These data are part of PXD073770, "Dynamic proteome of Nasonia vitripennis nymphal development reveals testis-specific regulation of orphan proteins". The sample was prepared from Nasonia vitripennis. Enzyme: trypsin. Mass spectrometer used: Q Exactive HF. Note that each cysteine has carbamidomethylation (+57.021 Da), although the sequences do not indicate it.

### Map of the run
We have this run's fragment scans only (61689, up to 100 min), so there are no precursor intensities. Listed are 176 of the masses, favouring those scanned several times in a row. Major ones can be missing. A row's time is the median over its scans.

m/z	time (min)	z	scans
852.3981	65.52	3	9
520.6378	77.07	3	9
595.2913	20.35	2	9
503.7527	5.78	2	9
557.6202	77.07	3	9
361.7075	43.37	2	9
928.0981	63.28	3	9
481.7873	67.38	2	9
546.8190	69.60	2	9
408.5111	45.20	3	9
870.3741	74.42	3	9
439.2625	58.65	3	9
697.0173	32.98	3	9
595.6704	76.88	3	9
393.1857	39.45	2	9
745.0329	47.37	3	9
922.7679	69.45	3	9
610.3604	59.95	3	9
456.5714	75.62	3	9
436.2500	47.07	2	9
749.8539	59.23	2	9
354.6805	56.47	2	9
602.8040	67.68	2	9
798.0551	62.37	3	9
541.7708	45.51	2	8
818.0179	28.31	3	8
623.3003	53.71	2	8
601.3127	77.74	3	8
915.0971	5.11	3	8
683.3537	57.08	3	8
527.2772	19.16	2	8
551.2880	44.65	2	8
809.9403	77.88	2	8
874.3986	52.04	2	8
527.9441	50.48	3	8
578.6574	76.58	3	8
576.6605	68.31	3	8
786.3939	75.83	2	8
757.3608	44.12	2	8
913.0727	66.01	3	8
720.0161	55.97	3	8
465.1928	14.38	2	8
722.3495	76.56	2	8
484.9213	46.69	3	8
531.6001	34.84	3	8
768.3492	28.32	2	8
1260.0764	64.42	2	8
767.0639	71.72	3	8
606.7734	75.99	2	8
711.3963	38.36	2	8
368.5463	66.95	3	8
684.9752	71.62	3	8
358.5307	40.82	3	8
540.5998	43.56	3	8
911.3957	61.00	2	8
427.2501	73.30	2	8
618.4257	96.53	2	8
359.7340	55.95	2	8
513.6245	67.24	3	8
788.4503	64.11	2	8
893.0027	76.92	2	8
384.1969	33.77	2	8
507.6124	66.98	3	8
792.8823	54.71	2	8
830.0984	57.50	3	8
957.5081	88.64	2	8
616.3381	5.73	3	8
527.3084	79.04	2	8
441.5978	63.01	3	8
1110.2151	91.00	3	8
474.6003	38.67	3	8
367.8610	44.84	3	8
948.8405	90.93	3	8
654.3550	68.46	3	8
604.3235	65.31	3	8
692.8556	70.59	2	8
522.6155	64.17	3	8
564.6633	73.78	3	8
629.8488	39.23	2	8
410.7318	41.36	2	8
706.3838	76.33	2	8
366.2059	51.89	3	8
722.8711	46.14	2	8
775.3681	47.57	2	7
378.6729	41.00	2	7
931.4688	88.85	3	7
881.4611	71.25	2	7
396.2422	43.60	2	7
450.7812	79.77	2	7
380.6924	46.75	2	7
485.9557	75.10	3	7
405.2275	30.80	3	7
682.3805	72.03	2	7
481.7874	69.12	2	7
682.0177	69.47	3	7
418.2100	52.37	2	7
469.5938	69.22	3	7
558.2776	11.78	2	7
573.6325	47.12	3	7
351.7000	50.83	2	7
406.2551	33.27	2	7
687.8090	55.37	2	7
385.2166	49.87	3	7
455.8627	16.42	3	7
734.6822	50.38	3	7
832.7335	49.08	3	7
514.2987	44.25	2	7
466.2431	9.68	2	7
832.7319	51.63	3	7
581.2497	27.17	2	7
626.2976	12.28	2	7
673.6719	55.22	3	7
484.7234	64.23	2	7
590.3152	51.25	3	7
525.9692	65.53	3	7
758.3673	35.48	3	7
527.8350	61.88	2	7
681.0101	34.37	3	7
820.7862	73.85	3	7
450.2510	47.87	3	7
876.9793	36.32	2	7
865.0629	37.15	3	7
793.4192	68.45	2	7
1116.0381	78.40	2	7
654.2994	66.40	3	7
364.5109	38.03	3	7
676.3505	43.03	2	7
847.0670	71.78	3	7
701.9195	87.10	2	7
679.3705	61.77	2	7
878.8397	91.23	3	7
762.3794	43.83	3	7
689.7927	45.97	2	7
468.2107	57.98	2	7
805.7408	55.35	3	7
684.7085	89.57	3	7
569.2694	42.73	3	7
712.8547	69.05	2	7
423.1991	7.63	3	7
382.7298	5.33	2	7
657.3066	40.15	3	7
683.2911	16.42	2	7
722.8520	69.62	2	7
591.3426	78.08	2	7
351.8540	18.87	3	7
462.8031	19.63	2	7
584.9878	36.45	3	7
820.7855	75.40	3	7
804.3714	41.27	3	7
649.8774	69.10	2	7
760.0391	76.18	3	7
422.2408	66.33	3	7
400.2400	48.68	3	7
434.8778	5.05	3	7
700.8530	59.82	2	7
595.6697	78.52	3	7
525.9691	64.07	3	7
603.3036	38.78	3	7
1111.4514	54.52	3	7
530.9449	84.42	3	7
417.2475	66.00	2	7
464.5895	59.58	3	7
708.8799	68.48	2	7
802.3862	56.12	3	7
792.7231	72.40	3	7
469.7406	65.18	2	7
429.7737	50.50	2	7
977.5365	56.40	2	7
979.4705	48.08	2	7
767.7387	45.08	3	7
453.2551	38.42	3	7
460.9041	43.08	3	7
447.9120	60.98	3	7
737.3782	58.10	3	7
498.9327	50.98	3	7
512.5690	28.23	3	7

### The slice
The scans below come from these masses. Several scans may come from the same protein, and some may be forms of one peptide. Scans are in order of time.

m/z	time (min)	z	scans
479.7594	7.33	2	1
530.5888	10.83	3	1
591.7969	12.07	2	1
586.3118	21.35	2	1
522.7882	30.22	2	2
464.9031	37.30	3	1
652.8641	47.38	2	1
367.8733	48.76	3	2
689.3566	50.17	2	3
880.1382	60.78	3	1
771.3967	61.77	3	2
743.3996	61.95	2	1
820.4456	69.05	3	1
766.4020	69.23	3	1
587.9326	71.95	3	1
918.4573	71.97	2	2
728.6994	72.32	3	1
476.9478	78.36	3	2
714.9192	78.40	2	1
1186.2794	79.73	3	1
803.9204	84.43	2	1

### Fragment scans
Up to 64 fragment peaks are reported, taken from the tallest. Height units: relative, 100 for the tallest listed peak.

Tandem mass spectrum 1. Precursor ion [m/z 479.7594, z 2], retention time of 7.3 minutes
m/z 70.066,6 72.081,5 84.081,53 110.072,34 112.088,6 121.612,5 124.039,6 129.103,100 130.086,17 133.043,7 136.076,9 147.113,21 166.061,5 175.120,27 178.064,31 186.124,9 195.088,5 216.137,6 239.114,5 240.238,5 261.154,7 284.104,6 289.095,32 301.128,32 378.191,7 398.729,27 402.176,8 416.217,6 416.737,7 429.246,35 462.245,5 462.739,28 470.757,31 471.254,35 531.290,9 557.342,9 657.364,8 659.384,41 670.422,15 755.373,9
Top candidate: CQLKPANK, 99%
Peak labels: 70.07 -> P immonium, 84.08 -> K-NH3 immonium, 129.10 -> y1-H2O, 130.09 -> y1-NH3, 133.04 -> a1, 147.11 -> y1, 261.15 -> y2, 289.10 -> b2, 402.18 -> b3, 429.25 -> y4, 470.76 -> parent-H2O^2+, 471.25 -> parent-NH3^2+, 557.34 -> y5, 670.42 -> y6

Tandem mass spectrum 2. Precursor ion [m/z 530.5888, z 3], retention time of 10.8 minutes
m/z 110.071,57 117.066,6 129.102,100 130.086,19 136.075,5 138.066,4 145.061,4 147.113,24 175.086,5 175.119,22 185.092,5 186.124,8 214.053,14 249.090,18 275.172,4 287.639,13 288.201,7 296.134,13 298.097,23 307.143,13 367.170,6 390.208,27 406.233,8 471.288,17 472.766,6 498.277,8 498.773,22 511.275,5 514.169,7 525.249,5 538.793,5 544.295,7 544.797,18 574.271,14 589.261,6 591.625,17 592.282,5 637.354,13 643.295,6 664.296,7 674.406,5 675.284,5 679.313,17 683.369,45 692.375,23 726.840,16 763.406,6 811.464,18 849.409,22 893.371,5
Top candidate: HCTDKVGKDELCK, 90%
Peak labels: 110.07 -> H immonium, 129.10 -> y1-H2O, 130.09 -> y1-NH3, 147.11 -> y1, 298.10 -> b2, 307.14 -> y2, 514.17 -> b4, 538.79 -> y9^2+, 664.30 -> y5, 726.84 -> y12^2+, 849.41 -> y7
Likely co-fragmented peptide: TM(+15.99)KPDPVGAK/2 at m/z 530.28, with 249.09 -> b2, 275.17 -> y3, 589.26 -> b5, 683.37 -> y7, 811.46 -> y8

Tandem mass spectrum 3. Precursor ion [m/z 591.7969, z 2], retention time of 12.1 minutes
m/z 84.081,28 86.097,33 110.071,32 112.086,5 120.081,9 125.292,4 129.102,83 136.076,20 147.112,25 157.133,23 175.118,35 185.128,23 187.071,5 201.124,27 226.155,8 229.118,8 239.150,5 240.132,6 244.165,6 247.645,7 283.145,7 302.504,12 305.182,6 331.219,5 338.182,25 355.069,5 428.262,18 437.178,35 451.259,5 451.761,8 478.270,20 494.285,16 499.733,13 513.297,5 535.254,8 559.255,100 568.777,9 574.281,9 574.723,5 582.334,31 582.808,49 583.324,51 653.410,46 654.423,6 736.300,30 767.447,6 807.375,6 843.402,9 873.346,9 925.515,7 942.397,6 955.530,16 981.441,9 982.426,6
Top candidate: LASSASGDRYR, 99%
Peak labels: 86.10 -> L/I immonium, 112.09 -> R-NH3 immonium, 136.08 -> Y immonium, 157.13 -> a2, 175.12 -> y1, 185.13 -> b2, 244.17 -> a3, 338.18 -> y2, 494.29 -> y3, 499.73 -> y9^2+, 535.25 -> y10^2+, 574.28 -> b7, 807.38 -> y7-NH3, 981.44 -> y9-NH3

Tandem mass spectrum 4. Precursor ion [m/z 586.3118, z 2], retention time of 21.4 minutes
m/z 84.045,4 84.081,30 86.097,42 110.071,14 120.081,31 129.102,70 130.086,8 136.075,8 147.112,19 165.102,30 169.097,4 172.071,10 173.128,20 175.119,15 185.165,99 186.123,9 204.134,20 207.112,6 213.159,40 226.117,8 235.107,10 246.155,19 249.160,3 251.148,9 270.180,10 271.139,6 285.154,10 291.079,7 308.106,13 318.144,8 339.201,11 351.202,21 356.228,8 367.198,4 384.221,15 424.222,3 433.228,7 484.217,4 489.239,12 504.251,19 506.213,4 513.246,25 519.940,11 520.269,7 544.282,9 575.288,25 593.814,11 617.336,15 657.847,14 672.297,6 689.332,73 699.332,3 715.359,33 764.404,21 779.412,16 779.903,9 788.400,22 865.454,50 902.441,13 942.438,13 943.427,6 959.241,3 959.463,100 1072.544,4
Top candidate: VLGNVNANNTR, 99%
Peak labels: 86.10 -> L/I immonium, 172.07 -> internal GN, 175.12 -> y1, 185.17 -> a2, 213.16 -> b2, 270.18 -> b3, 271.14 -> internal GNV, 285.15 -> internal LGN, 356.23 -> a4, 367.20 -> b4-NH3, 384.22 -> b4, 504.25 -> y4, 575.29 -> y5, 689.33 -> y6, 764.40 -> b8-H2O, 788.40 -> y7, 902.44 -> y8, 942.44 -> y9-NH3, 959.46 -> y9, 1072.54 -> y10

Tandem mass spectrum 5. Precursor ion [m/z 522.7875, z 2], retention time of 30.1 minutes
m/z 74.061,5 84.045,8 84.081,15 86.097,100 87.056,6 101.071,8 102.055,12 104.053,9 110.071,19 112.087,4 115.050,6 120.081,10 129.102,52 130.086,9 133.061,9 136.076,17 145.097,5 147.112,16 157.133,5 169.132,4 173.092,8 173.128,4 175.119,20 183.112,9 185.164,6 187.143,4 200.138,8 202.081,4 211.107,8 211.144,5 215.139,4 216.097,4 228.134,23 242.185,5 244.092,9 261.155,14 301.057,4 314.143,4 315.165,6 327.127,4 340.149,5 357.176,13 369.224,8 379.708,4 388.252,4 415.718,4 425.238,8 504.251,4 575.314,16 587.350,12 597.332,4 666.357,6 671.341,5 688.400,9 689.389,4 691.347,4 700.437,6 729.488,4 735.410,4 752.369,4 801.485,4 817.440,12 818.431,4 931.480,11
Top candidate: INELSNIKN, 99%
Peak labels: 84.05 -> E-H2O immonium, 84.08 -> K-NH3 immonium, 86.10 -> L/I immonium, 87.06 -> N immonium, 102.06 -> E immonium, 115.05 -> y1-H2O, 133.06 -> y1, 200.14 -> a2, 211.11 -> b2-NH3, 228.13 -> b2, 261.16 -> y2, 315.17 -> internal LSN, 340.15 -> b3-NH3, 357.18 -> b3, 575.31 -> y5, 671.34 -> b6, 688.40 -> y6, 817.44 -> y7, 931.48 -> y8

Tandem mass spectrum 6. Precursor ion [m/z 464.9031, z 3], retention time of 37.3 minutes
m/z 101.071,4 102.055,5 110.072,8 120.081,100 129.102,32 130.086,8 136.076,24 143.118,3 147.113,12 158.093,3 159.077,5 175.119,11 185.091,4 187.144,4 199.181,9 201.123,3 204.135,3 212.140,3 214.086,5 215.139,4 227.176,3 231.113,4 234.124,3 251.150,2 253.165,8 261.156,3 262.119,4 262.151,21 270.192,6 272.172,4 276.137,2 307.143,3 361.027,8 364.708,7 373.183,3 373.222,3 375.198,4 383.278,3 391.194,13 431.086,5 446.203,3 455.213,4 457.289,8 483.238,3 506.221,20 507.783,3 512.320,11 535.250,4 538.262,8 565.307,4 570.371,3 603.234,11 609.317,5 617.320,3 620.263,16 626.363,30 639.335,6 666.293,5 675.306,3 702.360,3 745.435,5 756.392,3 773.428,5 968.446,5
Top candidate: LRLENFNDESR, 90%
Peak labels: 102.06 -> E immonium, 120.08 -> F immonium, 158.09 -> y1-NH3, 175.12 -> y1, 234.12 -> internal NF-CO, 253.17 -> b2-NH3, 262.12 -> internal NF, 262.15 -> y2, 270.19 -> b2, 373.18 -> y3-H2O, 383.28 -> b3, 391.19 -> y3, 506.22 -> y4, 512.32 -> b4, 603.23 -> y5-NH3, 620.26 -> y5, 626.36 -> b5, 745.44 -> a6, 773.43 -> b6

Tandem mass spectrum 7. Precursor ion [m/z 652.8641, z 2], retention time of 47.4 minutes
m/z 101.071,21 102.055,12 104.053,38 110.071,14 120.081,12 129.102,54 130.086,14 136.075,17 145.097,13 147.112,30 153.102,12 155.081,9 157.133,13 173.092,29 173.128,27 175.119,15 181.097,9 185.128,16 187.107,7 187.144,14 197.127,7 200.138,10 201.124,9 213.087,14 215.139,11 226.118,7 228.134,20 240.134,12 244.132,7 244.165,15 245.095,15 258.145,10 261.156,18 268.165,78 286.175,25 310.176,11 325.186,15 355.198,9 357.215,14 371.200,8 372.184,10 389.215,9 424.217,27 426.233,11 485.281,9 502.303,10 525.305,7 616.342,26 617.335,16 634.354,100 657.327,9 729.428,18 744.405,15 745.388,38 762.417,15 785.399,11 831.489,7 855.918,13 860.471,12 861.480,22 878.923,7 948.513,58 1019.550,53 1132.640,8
Top candidate: ATIASVQPINYK, 99%
Peak labels: 101.07 -> Q immonium, 129.10 -> y1-H2O, 130.09 -> y1-NH3, 136.08 -> Y immonium, 145.10 -> a2, 147.11 -> y1, 155.08 -> b2-H2O, 157.13 -> internal IA-CO, 173.09 -> b2, 185.13 -> internal IA, 187.11 -> internal SV, 187.14 -> internal TI-CO, 197.13 -> internal TI-H2O, 200.14 -> internal VQ-CO, 215.14 -> internal TI, 226.12 -> internal QP, 228.13 -> internal VQ, 240.13 -> internal ASV-H2O, 258.15 -> internal ASV, 268.17 -> b3-H2O, 286.18 -> b3, 310.18 -> y2, 325.19 -> internal VQP, 357.22 -> b4, 424.22 -> y3, 426.23 -> b5-H2O, 525.31 -> b6-H2O, 634.35 -> y5, 745.39 -> y6-NH3, 762.42 -> y6, 861.48 -> y7, 948.51 -> y8, 1019.55 -> y9, 1132.64 -> y10

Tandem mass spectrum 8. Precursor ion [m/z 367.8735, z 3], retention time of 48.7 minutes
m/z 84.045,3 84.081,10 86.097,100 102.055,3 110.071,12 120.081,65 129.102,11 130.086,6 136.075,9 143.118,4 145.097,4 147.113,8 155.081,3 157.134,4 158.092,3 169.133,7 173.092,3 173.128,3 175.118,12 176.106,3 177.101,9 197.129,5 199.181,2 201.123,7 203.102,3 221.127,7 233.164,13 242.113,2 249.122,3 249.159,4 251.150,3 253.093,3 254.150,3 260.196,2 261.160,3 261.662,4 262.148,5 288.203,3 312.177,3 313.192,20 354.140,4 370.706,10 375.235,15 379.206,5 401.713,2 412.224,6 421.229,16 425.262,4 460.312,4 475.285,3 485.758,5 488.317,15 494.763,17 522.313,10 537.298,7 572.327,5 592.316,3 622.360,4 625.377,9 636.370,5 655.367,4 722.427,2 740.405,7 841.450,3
Top candidate: IFTDHLLSR, 99%
Peak labels: 86.10 -> L/I immonium, 110.07 -> H immonium, 120.08 -> F immonium, 158.09 -> y1-NH3, 173.13 -> internal LS-CO, 175.12 -> y1, 201.12 -> internal LS, 221.13 -> internal FT-CO, 233.16 -> a2, 249.12 -> internal FT, 251.15 -> internal HL, 253.09 -> internal DH, 261.16 -> b2, 262.15 -> y2, 313.19 -> y5^2+, 354.14 -> internal TDH, 370.71 -> y6^2+, 375.24 -> y3, 412.22 -> y7-H2O^2+, 421.23 -> y7^2+, 485.76 -> y8-H2O^2+, 488.32 -> y4, 494.76 -> y8^2+, 625.38 -> y5, 740.41 -> y6, 841.45 -> y7

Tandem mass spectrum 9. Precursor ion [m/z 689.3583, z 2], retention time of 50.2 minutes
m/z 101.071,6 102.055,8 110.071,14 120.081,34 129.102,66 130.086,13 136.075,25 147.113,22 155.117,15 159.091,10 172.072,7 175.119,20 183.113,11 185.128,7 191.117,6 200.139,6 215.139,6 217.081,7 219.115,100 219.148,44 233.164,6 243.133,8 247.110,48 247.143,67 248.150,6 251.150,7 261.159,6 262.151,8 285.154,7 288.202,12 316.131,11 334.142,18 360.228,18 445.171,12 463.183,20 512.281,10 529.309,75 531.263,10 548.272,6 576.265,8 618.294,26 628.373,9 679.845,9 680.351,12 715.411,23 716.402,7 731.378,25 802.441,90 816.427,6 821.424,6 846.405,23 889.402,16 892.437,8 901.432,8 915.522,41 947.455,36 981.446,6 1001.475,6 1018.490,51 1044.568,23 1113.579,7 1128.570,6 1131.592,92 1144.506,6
Top candidate: M(+15.99)VSEISSVPGISR, 99%
Peak labels: 102.06 -> E immonium, 175.12 -> y1, 183.11 -> b2-CH4SO, 215.14 -> internal EI-CO, 217.08 -> internal SE, 219.12 -> a2, 243.13 -> internal EI, 247.11 -> b2, 262.15 -> y2, 316.13 -> b3-H2O, 334.14 -> b3, 445.17 -> b4-H2O, 463.18 -> b4, 512.28 -> y5-NH3, 529.31 -> y5, 548.27 -> a5, 576.27 -> b5, 628.37 -> y6, 680.35 -> parent-H2O^2+, 715.41 -> y7, 802.44 -> y8, 915.52 -> y9, 1044.57 -> y10, 1113.58 -> y11-H2O, 1131.59 -> y11

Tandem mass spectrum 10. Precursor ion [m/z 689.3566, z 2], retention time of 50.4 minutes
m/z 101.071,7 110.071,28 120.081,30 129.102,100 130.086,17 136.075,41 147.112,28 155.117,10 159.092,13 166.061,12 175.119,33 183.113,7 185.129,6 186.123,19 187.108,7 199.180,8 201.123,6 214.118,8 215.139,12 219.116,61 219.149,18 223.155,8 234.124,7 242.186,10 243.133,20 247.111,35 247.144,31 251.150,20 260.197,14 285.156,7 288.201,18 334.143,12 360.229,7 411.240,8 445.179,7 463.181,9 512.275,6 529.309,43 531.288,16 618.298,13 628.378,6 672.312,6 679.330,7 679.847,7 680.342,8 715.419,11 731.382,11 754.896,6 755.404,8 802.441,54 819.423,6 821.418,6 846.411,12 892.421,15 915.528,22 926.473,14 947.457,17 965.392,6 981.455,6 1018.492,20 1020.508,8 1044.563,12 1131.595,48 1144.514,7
The same precursor as scan 9 and at about the same time. Shared peaks include that scan's b4, y1, y5, y6, y8, y9, y10 and y11.
Top candidate: M(+15.99)VSEISSVPGISR, 99%
Peak labels: 175.12 -> y1, 183.11 -> b2-CH4SO, 219.12 -> a2, 247.11 -> b2, 334.14 -> b3, 445.18 -> b4-H2O, 463.18 -> b4, 529.31 -> y5, 628.38 -> y6, 802.44 -> y8, 915.53 -> y9, 1044.56 -> y10, 1131.60 -> y11

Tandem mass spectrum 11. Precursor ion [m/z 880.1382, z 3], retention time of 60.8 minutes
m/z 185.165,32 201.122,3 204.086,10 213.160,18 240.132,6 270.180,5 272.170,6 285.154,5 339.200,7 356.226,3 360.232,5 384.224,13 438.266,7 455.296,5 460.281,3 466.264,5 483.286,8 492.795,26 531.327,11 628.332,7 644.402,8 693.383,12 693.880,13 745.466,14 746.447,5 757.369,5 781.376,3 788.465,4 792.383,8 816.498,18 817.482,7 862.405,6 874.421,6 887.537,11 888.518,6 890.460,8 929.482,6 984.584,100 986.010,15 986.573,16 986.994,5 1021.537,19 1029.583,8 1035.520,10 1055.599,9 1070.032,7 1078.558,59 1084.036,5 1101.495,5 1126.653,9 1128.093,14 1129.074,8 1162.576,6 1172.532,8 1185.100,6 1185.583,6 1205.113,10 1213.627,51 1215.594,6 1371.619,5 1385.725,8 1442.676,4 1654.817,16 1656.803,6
Against scan 4, this peptide measures about 1466.78 Da heavier. Recurring here: that scan's b2, b3 and b4.
Top candidate: VLGNVNANNTRTEEAAPAATLATALR, 99%
Peak labels: 185.17 -> a2, 213.16 -> b2, 270.18 -> b3, 285.15 -> internal LGN, 384.22 -> b4, 455.30 -> a5, 460.28 -> y4, 466.26 -> b5-NH3, 483.29 -> b5, 492.80 -> y10^2+, 531.33 -> y5, 644.40 -> y6, 745.47 -> y7, 792.38 -> b15^2+, 816.50 -> y8, 887.54 -> y9, 984.58 -> y10, 986.01 -> y19^2+, 1021.54 -> y20^2+, 1070.03 -> y21-NH3^2+, 1078.56 -> y21^2+, 1126.65 -> y12, 1128.09 -> y22^2+, 1185.10 -> y23^2+, 1205.11 -> y24-NH3^2+, 1213.63 -> y24^2+, 1654.82 -> b16

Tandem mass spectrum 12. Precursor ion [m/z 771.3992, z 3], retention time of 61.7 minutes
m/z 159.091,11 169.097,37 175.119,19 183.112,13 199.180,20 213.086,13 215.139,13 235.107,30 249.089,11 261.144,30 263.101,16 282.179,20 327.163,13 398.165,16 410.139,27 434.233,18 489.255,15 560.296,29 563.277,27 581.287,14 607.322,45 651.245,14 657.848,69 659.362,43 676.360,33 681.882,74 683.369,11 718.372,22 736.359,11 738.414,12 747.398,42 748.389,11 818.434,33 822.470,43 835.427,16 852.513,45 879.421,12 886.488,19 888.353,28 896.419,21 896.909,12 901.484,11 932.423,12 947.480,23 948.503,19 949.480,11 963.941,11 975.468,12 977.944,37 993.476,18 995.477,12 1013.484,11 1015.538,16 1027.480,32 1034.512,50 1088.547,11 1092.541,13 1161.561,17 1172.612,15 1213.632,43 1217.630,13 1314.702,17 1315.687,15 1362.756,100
Top candidate: DFM(+15.99)TGTPAIPGNELPMHVIKK, 90%
Peak labels: 235.11 -> a2, 263.10 -> b2, 282.18 -> internal PAI, 398.17 -> internal PGNE, 410.14 -> b3, 651.25 -> b6-H2O, 681.88 -> y12^2+, 822.47 -> y15^2+, 852.51 -> y7, 932.42 -> b9-H2O, 1362.76 -> y12

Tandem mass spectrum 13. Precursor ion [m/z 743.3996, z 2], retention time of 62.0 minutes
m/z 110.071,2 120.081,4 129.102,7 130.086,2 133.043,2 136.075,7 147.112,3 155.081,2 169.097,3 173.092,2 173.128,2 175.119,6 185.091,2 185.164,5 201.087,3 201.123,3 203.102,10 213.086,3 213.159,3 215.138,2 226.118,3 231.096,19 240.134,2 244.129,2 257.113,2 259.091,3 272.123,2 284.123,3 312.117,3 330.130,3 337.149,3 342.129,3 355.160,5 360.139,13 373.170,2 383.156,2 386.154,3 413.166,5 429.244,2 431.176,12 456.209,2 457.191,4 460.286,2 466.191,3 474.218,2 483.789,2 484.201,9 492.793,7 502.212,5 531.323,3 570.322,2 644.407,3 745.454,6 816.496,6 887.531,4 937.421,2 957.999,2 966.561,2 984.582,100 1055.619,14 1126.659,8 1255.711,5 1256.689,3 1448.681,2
Against scan 11, the neutral mass is about 1152.61 Da lighter. The peaks in common include scan 11's y5, y6, y7, y8, y9, y10, y10^2+ and y12. Moved by the same mass: scan 11's b16 to 502.21 (b5 here).
Top candidate: TEEAAPAATLATALR, 99%
Peak labels: 155.08 -> internal AT-H2O, 169.10 -> internal AP, 173.09 -> internal AT, 175.12 -> y1, 201.09 -> internal EA, 203.10 -> a2, 213.09 -> b2-H2O, 215.14 -> internal TL, 226.12 -> internal AAT-H2O, 231.10 -> b2, 240.13 -> internal AAP, 244.13 -> internal AAT, 259.09 -> internal EE, 272.12 -> internal EAA, 312.12 -> internal EEA-H2O, 330.13 -> internal EEA, 342.13 -> b3-H2O, 360.14 -> b3, 413.17 -> b4-H2O, 431.18 -> b4, 460.29 -> y4, 474.22 -> a5, 483.79 -> y10-H2O^2+, 484.20 -> b5-H2O, 492.79 -> y10^2+, 502.21 -> b5, 531.32 -> y5, 644.41 -> y6, 745.45 -> y7, 816.50 -> y8, 887.53 -> y9, 966.56 -> y10-H2O, 984.58 -> y10, 1055.62 -> y11, 1126.66 -> y12

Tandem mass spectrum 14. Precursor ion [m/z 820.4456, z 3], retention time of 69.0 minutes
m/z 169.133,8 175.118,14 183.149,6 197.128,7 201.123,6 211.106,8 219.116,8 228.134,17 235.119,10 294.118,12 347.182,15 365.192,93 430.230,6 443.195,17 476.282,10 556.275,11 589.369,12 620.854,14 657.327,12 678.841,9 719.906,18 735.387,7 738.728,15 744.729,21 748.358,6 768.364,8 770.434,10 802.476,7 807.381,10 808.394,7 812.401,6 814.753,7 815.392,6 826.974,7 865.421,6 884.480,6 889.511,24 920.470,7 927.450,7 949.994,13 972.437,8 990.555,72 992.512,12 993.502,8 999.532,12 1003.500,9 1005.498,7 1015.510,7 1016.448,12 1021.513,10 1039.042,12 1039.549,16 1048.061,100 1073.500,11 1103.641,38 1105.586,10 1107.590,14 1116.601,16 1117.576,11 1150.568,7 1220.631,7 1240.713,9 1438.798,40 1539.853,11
Top candidate: VQHPVMDITPTHLTSNVISTLR, 90%
Peak labels: 169.13 -> internal PV-CO, 175.12 -> y1, 197.13 -> internal PV, 201.12 -> internal IS, 211.11 -> b2-NH3, 228.13 -> b2, 235.12 -> internal HP, 347.18 -> b3-H2O, 365.19 -> b3, 443.20 -> internal PVMD, 476.28 -> y4, 556.28 -> internal PVMDI, 589.37 -> y5, 620.85 -> y11^2+, 657.33 -> internal PVMDIT, 678.84 -> b12^2+, 719.91 -> y13^2+, 735.39 -> b13^2+, 744.73 -> y20^3+, 770.43 -> y14^2+, 802.48 -> y7, 807.38 -> b7, 814.75 -> parent-NH3^3+, 826.97 -> y15^2+, 884.48 -> y16^2+, 889.51 -> y8, 920.47 -> b8, 927.45 -> b17-NH3^2+, 949.99 -> y17^2+, 990.56 -> y9, 992.51 -> b18^2+, 999.53 -> y18^2+, 1003.50 -> b9-H2O, 1021.51 -> b9, 1039.04 -> y19-H2O^2+, 1039.55 -> y19-NH3^2+, 1048.06 -> y19^2+, 1103.64 -> y10, 1107.59 -> y20-H2O^2+, 1116.60 -> y20^2+, 1240.71 -> y11, 1438.80 -> y13, 1539.85 -> y14

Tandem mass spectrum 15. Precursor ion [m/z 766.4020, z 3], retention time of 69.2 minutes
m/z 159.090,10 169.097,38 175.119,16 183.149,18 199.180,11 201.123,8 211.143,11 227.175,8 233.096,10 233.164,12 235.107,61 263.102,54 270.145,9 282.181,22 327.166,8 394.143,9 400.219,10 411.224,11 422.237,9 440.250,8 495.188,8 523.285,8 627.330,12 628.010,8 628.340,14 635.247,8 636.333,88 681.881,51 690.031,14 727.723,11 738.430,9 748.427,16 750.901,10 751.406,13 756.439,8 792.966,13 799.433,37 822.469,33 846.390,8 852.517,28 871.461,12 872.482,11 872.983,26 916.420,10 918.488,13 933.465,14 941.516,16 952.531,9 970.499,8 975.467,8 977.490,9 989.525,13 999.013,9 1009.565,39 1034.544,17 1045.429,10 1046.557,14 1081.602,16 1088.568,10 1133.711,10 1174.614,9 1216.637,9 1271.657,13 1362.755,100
Top candidate: DFMTGTPAIPGNELPMHVIKK isolated at M+1, 90%
Peak labels: 235.11 -> a2, 263.10 -> b2, 270.15 -> internal TPA, 282.18 -> internal PAI, 327.17 -> internal GTPA, 394.14 -> b3, 495.19 -> b4, 635.25 -> b6-H2O, 681.88 -> y12^2+, 727.72 -> y20^3+, 738.43 -> y13^2+, 822.47 -> y15^2+, 852.52 -> y7, 872.98 -> y16^2+, 916.42 -> b9-H2O, 1362.76 -> y12

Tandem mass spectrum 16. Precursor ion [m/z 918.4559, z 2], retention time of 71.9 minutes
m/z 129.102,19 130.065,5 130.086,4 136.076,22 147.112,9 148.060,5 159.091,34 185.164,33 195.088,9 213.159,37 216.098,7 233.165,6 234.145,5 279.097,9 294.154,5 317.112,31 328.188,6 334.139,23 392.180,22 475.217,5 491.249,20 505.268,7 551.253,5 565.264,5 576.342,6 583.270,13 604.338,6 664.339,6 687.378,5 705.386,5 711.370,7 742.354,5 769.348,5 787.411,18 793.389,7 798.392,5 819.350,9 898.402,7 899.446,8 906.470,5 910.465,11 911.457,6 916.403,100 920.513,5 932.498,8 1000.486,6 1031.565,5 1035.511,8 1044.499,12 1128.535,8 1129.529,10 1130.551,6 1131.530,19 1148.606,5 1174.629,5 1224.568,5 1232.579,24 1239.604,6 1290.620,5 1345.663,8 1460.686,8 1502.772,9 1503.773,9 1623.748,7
Top candidate: VLYDLTSKPPGTTEWE, 99%
Peak labels: 136.08 -> Y immonium, 148.06 -> y1, 159.09 -> W immonium, 185.16 -> a2, 213.16 -> b2, 279.10 -> internal YD, 334.14 -> y2, 392.18 -> internal LYD, 491.25 -> b4, 505.27 -> internal LYDL, 576.34 -> a5, 583.27 -> internal PPGTTE, 604.34 -> b5, 705.39 -> b6, 819.35 -> y7, 916.40 -> y8, 920.51 -> b8, 1044.50 -> y9, 1131.53 -> y10, 1232.58 -> y11, 1345.66 -> y12, 1460.69 -> y13, 1502.77 -> b14, 1503.77 -> b14 M+1, 1623.75 -> y14

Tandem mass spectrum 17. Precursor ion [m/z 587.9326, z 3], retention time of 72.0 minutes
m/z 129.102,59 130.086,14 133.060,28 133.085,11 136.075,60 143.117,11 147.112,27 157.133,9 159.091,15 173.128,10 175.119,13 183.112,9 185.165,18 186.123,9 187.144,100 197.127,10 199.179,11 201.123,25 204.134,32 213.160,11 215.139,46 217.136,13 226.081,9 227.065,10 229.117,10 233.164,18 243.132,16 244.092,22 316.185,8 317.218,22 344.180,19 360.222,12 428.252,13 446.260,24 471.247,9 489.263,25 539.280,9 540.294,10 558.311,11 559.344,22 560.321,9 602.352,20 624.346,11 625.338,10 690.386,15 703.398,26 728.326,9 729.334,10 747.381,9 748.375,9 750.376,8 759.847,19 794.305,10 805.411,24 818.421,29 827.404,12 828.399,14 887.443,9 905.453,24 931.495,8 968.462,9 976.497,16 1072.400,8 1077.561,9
Top candidate: DQCDKFYDMIEIGK, 99%
Peak labels: 129.10 -> y1-H2O, 130.09 -> y1-NH3, 136.08 -> Y immonium, 147.11 -> y1, 186.12 -> y2-H2O, 204.13 -> y2, 226.08 -> b2-H2O, 227.07 -> b2-NH3, 244.09 -> b2, 317.22 -> y3, 428.25 -> y4-H2O, 446.26 -> y4, 559.34 -> y5, 690.39 -> y6, 759.85 -> y12^2+, 794.31 -> b6, 805.41 -> y7, 1072.40 -> b8
Likely co-fragmented peptide: TITLEVEASDTIENVK/3 at m/z 587.97, with 215.14 -> b2, 316.19 -> b3, 360.22 -> y3, 489.26 -> y4, 558.31 -> b5, 602.35 -> y5, 703.40 -> y6, 818.42 -> y7, 905.45 -> y8, 976.50 -> y9

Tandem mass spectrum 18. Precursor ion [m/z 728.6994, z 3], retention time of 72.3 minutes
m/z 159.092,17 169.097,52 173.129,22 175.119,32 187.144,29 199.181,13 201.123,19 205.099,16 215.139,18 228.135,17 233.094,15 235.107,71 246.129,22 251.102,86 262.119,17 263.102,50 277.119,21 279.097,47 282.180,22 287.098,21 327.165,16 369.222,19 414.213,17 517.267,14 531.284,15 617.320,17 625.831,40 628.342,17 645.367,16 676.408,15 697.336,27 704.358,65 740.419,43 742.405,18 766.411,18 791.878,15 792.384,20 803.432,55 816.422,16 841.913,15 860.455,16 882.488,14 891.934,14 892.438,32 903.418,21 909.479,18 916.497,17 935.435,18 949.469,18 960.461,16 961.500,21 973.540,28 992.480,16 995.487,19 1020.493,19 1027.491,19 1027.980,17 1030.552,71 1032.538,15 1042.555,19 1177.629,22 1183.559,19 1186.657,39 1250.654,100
Top candidate: DFMTGTPAIPGNELPM(+15.99)HVIK, 60%
Peak labels: 235.11 -> a2, 263.10 -> b2, 282.18 -> internal PAI, 327.17 -> internal GTPA, 617.32 -> y11-NH3^2+, 625.83 -> y11^2+, 676.41 -> y6-CH4SO, 740.42 -> y6, 766.41 -> y14^2+, 961.50 -> y18^2+, 1186.66 -> y11-CH4SO, 1250.65 -> y11

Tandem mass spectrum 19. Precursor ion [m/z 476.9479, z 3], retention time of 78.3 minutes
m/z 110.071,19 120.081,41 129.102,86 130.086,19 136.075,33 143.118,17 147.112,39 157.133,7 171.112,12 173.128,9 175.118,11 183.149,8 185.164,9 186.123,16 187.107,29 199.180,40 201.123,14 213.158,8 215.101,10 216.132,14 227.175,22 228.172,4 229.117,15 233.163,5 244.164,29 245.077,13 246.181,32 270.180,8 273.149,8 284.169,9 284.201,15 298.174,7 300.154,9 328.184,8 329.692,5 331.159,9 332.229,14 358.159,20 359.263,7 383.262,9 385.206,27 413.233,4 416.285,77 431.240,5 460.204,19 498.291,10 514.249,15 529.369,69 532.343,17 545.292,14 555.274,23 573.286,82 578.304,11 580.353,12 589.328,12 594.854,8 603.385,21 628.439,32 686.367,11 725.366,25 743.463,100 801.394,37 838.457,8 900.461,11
Top candidate: SKDELIDVLGIVK, 99%
Peak labels: 129.10 -> y1-H2O, 130.09 -> y1-NH3, 143.12 -> internal LG-CO, 147.11 -> y1, 171.11 -> internal LG, 185.16 -> internal VL-CO, 187.11 -> internal DV-CO, 199.18 -> internal LI-CO, 201.12 -> internal ID-CO, 213.16 -> internal VL, 215.10 -> internal DV, 216.13 -> b2, 227.18 -> internal LI, 228.17 -> y2-H2O, 229.12 -> internal ID, 245.08 -> internal DE, 246.18 -> y2, 270.18 -> internal VLG, 328.18 -> internal IDV, 331.16 -> b3, 358.16 -> internal DEL, 359.26 -> y3, 383.26 -> internal VLGI, 385.21 -> internal DVLG, 416.29 -> y4, 460.20 -> b4, 529.37 -> y5, 545.29 -> a5, 555.27 -> b5-H2O, 573.29 -> b5, 628.44 -> y6, 686.37 -> b6, 743.46 -> y7, 801.39 -> b7, 900.46 -> b8

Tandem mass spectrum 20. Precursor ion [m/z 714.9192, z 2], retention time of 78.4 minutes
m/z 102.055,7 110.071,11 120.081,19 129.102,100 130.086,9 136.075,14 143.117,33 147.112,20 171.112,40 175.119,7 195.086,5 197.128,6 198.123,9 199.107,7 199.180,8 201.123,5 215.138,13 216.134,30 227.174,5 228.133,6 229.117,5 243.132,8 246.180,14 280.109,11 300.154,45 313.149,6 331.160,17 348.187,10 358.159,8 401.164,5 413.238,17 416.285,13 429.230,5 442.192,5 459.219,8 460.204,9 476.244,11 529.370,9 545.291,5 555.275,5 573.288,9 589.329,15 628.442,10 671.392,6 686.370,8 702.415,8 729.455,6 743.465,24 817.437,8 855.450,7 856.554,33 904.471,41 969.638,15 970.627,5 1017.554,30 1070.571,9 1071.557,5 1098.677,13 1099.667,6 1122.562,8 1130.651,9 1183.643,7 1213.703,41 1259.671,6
Same neutral mass as scan 19, at another charge and at about the same time. Shared peaks include that scan's b5, b6, y1, y2, y4, y5, y6 and y7.
Top candidate: SKDELIDVLGIVK, 99%
Peak labels: 102.06 -> E immonium, 129.10 -> y1-H2O, 130.09 -> y1-NH3, 147.11 -> y1, 198.12 -> b2-H2O, 199.11 -> b2-NH3, 216.13 -> b2, 246.18 -> y2, 313.15 -> b3-H2O, 331.16 -> b3, 358.16 -> internal DEL, 416.29 -> y4, 442.19 -> b4-H2O, 460.20 -> b4, 529.37 -> y5, 545.29 -> a5, 555.28 -> b5-H2O, 573.29 -> b5, 628.44 -> y6, 686.37 -> b6, 743.47 -> y7, 856.55 -> y8, 969.64 -> y9, 1070.57 -> b10, 1098.68 -> y10, 1183.64 -> b11, 1213.70 -> y11
Likely co-fragmented peptide: AVEILSDIIQNSK/2 at m/z 715.40, with 171.11 -> b2, 300.15 -> b3, 348.19 -> y3, 413.24 -> b4, 476.24 -> y4, 589.33 -> y5, 702.42 -> y6, 817.44 -> y7, 904.47 -> y8, 1017.55 -> y9

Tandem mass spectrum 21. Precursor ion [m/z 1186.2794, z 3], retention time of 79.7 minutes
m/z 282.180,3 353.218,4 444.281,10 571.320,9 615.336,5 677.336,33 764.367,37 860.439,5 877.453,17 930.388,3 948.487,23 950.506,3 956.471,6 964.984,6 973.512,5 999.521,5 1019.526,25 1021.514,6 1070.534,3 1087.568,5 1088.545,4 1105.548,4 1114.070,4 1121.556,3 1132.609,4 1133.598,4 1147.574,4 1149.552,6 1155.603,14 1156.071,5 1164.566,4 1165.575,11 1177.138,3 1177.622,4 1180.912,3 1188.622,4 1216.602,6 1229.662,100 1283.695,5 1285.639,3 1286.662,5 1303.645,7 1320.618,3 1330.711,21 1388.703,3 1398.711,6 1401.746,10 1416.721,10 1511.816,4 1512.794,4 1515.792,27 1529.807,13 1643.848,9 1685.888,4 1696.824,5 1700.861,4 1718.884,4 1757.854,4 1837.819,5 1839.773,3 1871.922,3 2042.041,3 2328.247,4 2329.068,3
Top candidate: INNPAVNHLNESLLNGGNGINATPIAALSPYQNR, 99%
Peak labels: 282.18 -> internal PIA, 353.22 -> internal PIAA, 615.34 -> y11^2+, 677.34 -> y5, 764.37 -> y6, 860.44 -> b8, 877.45 -> y7, 948.49 -> y8, 956.47 -> b19-NH3^2+, 964.98 -> b19^2+, 973.51 -> b9, 1019.53 -> y9, 1021.51 -> b20^2+, 1070.53 -> b10-NH3, 1087.57 -> b10, 1105.55 -> b22-NH3^2+, 1114.07 -> b22^2+, 1132.61 -> y10, 1156.07 -> b23-NH3^2+, 1216.60 -> b11, 1229.66 -> y11, 1285.64 -> b12-H2O, 1303.65 -> b12, 1330.71 -> y12, 1388.70 -> b28-NH3^2+, 1398.71 -> b13-H2O, 1401.75 -> y13, 1416.72 -> b13, 1512.79 -> b14-NH3, 1515.79 -> y14, 1529.81 -> b14, 1643.85 -> b15, 1685.89 -> y16, 1700.86 -> b16, 1871.92 -> b18, 2042.04 -> b20

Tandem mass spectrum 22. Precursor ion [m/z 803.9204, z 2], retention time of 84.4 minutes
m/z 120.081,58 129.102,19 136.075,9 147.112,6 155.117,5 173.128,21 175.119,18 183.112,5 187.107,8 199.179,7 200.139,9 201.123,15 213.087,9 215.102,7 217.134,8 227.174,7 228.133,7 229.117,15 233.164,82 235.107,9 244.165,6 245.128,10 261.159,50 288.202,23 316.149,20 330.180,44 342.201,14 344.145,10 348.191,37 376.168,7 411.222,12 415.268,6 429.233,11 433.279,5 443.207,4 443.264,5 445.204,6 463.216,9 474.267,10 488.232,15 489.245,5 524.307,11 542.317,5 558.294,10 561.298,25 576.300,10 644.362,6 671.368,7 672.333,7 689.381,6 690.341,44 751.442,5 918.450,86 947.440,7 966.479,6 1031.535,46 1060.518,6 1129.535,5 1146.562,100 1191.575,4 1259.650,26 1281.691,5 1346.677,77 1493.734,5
Top candidate: LFSIDLLDESGEIR, 99%
Peak labels: 120.08 -> F immonium, 173.13 -> internal SI-CO, 175.12 -> y1, 183.11 -> internal SI-H2O, 199.18 -> internal LL-CO, 201.12 -> internal SI, 227.17 -> internal LL, 229.12 -> internal ID, 233.16 -> a2, 235.11 -> internal FS, 261.16 -> b2, 288.20 -> y2, 316.15 -> internal SID, 330.18 -> b3-H2O, 342.20 -> internal IDL, 348.19 -> b3, 429.23 -> internal SIDL, 443.26 -> b4-H2O, 463.22 -> internal FSID, 474.27 -> y4, 558.29 -> b5-H2O, 561.30 -> y5, 576.30 -> b5, 671.37 -> b6-H2O, 672.33 -> y6-H2O, 689.38 -> b6, 690.34 -> y6, 918.45 -> y8, 1031.54 -> y9, 1129.54 -> y10-NH3, 1146.56 -> y10, 1259.65 -> y11, 1346.68 -> y12, 1493.73 -> y13

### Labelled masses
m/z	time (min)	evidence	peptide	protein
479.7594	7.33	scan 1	CQLKPANK	Replication protein A subunit (A0A7M7PZZ0)
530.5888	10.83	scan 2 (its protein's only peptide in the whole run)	HCTDKVGKDELCK	OBP29 (rests on one peptide)
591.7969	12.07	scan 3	LASSASGDRYR	Replication protein A subunit (A0A7M7PZZ0)
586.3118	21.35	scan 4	VLGNVNANNTR	Replication protein A subunit (A0A7M7PZZ0)
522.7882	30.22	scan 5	INELSNIKN	Replication protein A subunit (A0A7M7PZZ0)
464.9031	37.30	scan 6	LRLENFNDESR	Replication protein A subunit (A0A7M7PZZ0)
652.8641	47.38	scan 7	ATIASVQPINYK	Replication protein A subunit (A0A7M7PZZ0)
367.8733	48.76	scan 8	IFTDHLLSR	Replication protein A subunit (A0A7M7PZZ0)
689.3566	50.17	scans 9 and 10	M(+15.99)VSEISSVPGISR	GMP synthase (glutamine-hydrolyzing) (A0A7M7QSJ6)
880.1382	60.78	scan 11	VLGNVNANNTRTEEAAPAATLATALR	Replication protein A subunit (A0A7M7PZZ0)
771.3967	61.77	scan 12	DFM(+15.99)TGTPAIPGNELPMHVIKK	GMP synthase (glutamine-hydrolyzing) (A0A7M7QSJ6)
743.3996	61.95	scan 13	TEEAAPAATLATALR	Replication protein A subunit (A0A7M7PZZ0)
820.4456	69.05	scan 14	VQHPVMDITPTHLTSNVISTLR	GMP synthase (glutamine-hydrolyzing) (A0A7M7QSJ6)
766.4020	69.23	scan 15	DFMTGTPAIPGNELPMHVIKK isolated at M+1	GMP synthase (glutamine-hydrolyzing) (A0A7M7QSJ6)
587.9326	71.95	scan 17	DQCDKFYDMIEIGK	Replication protein A subunit (A0A7M7PZZ0)
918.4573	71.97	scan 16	VLYDLTSKPPGTTEWE	GMP synthase (glutamine-hydrolyzing) (A0A7M7QSJ6)
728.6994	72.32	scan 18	DFMTGTPAIPGNELPM(+15.99)HVIK (uncertain)	GMP synthase (glutamine-hydrolyzing) (A0A7M7QSJ6), if the peptide is right
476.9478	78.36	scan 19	SKDELIDVLGIVK	Replication protein A subunit (A0A7M7PZZ0)
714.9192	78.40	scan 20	SKDELIDVLGIVK	Replication protein A subunit (A0A7M7PZZ0)
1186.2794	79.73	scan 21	INNPAVNHLNESLLNGGNGINATPIAALSPYQNR	Replication protein A subunit (A0A7M7PZZ0)
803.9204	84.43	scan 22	LFSIDLLDESGEIR	Replication protein A subunit (A0A7M7PZZ0)

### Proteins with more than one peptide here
- Scans 1, 3, 4, 5, 6, 7, 8, 11, 13, 17, 19, 20, 21 and 22: 13 peptides of Replication protein A subunit (A0A7M7PZZ0). These scans cover residues 31-41, 112-137, 150-183, 208-221, 227-240, 247-254, 300-312, 564-574 and 577-606 of its 606 residues.
- Scans 9, 10, 12, 14, 15 and 16: 4 peptides of GMP synthase (glutamine-hydrolyzing) (A0A7M7QSJ6). These scans cover residues 609-630 and 685-734 of its 734 residues. Scan 18 may belong here too.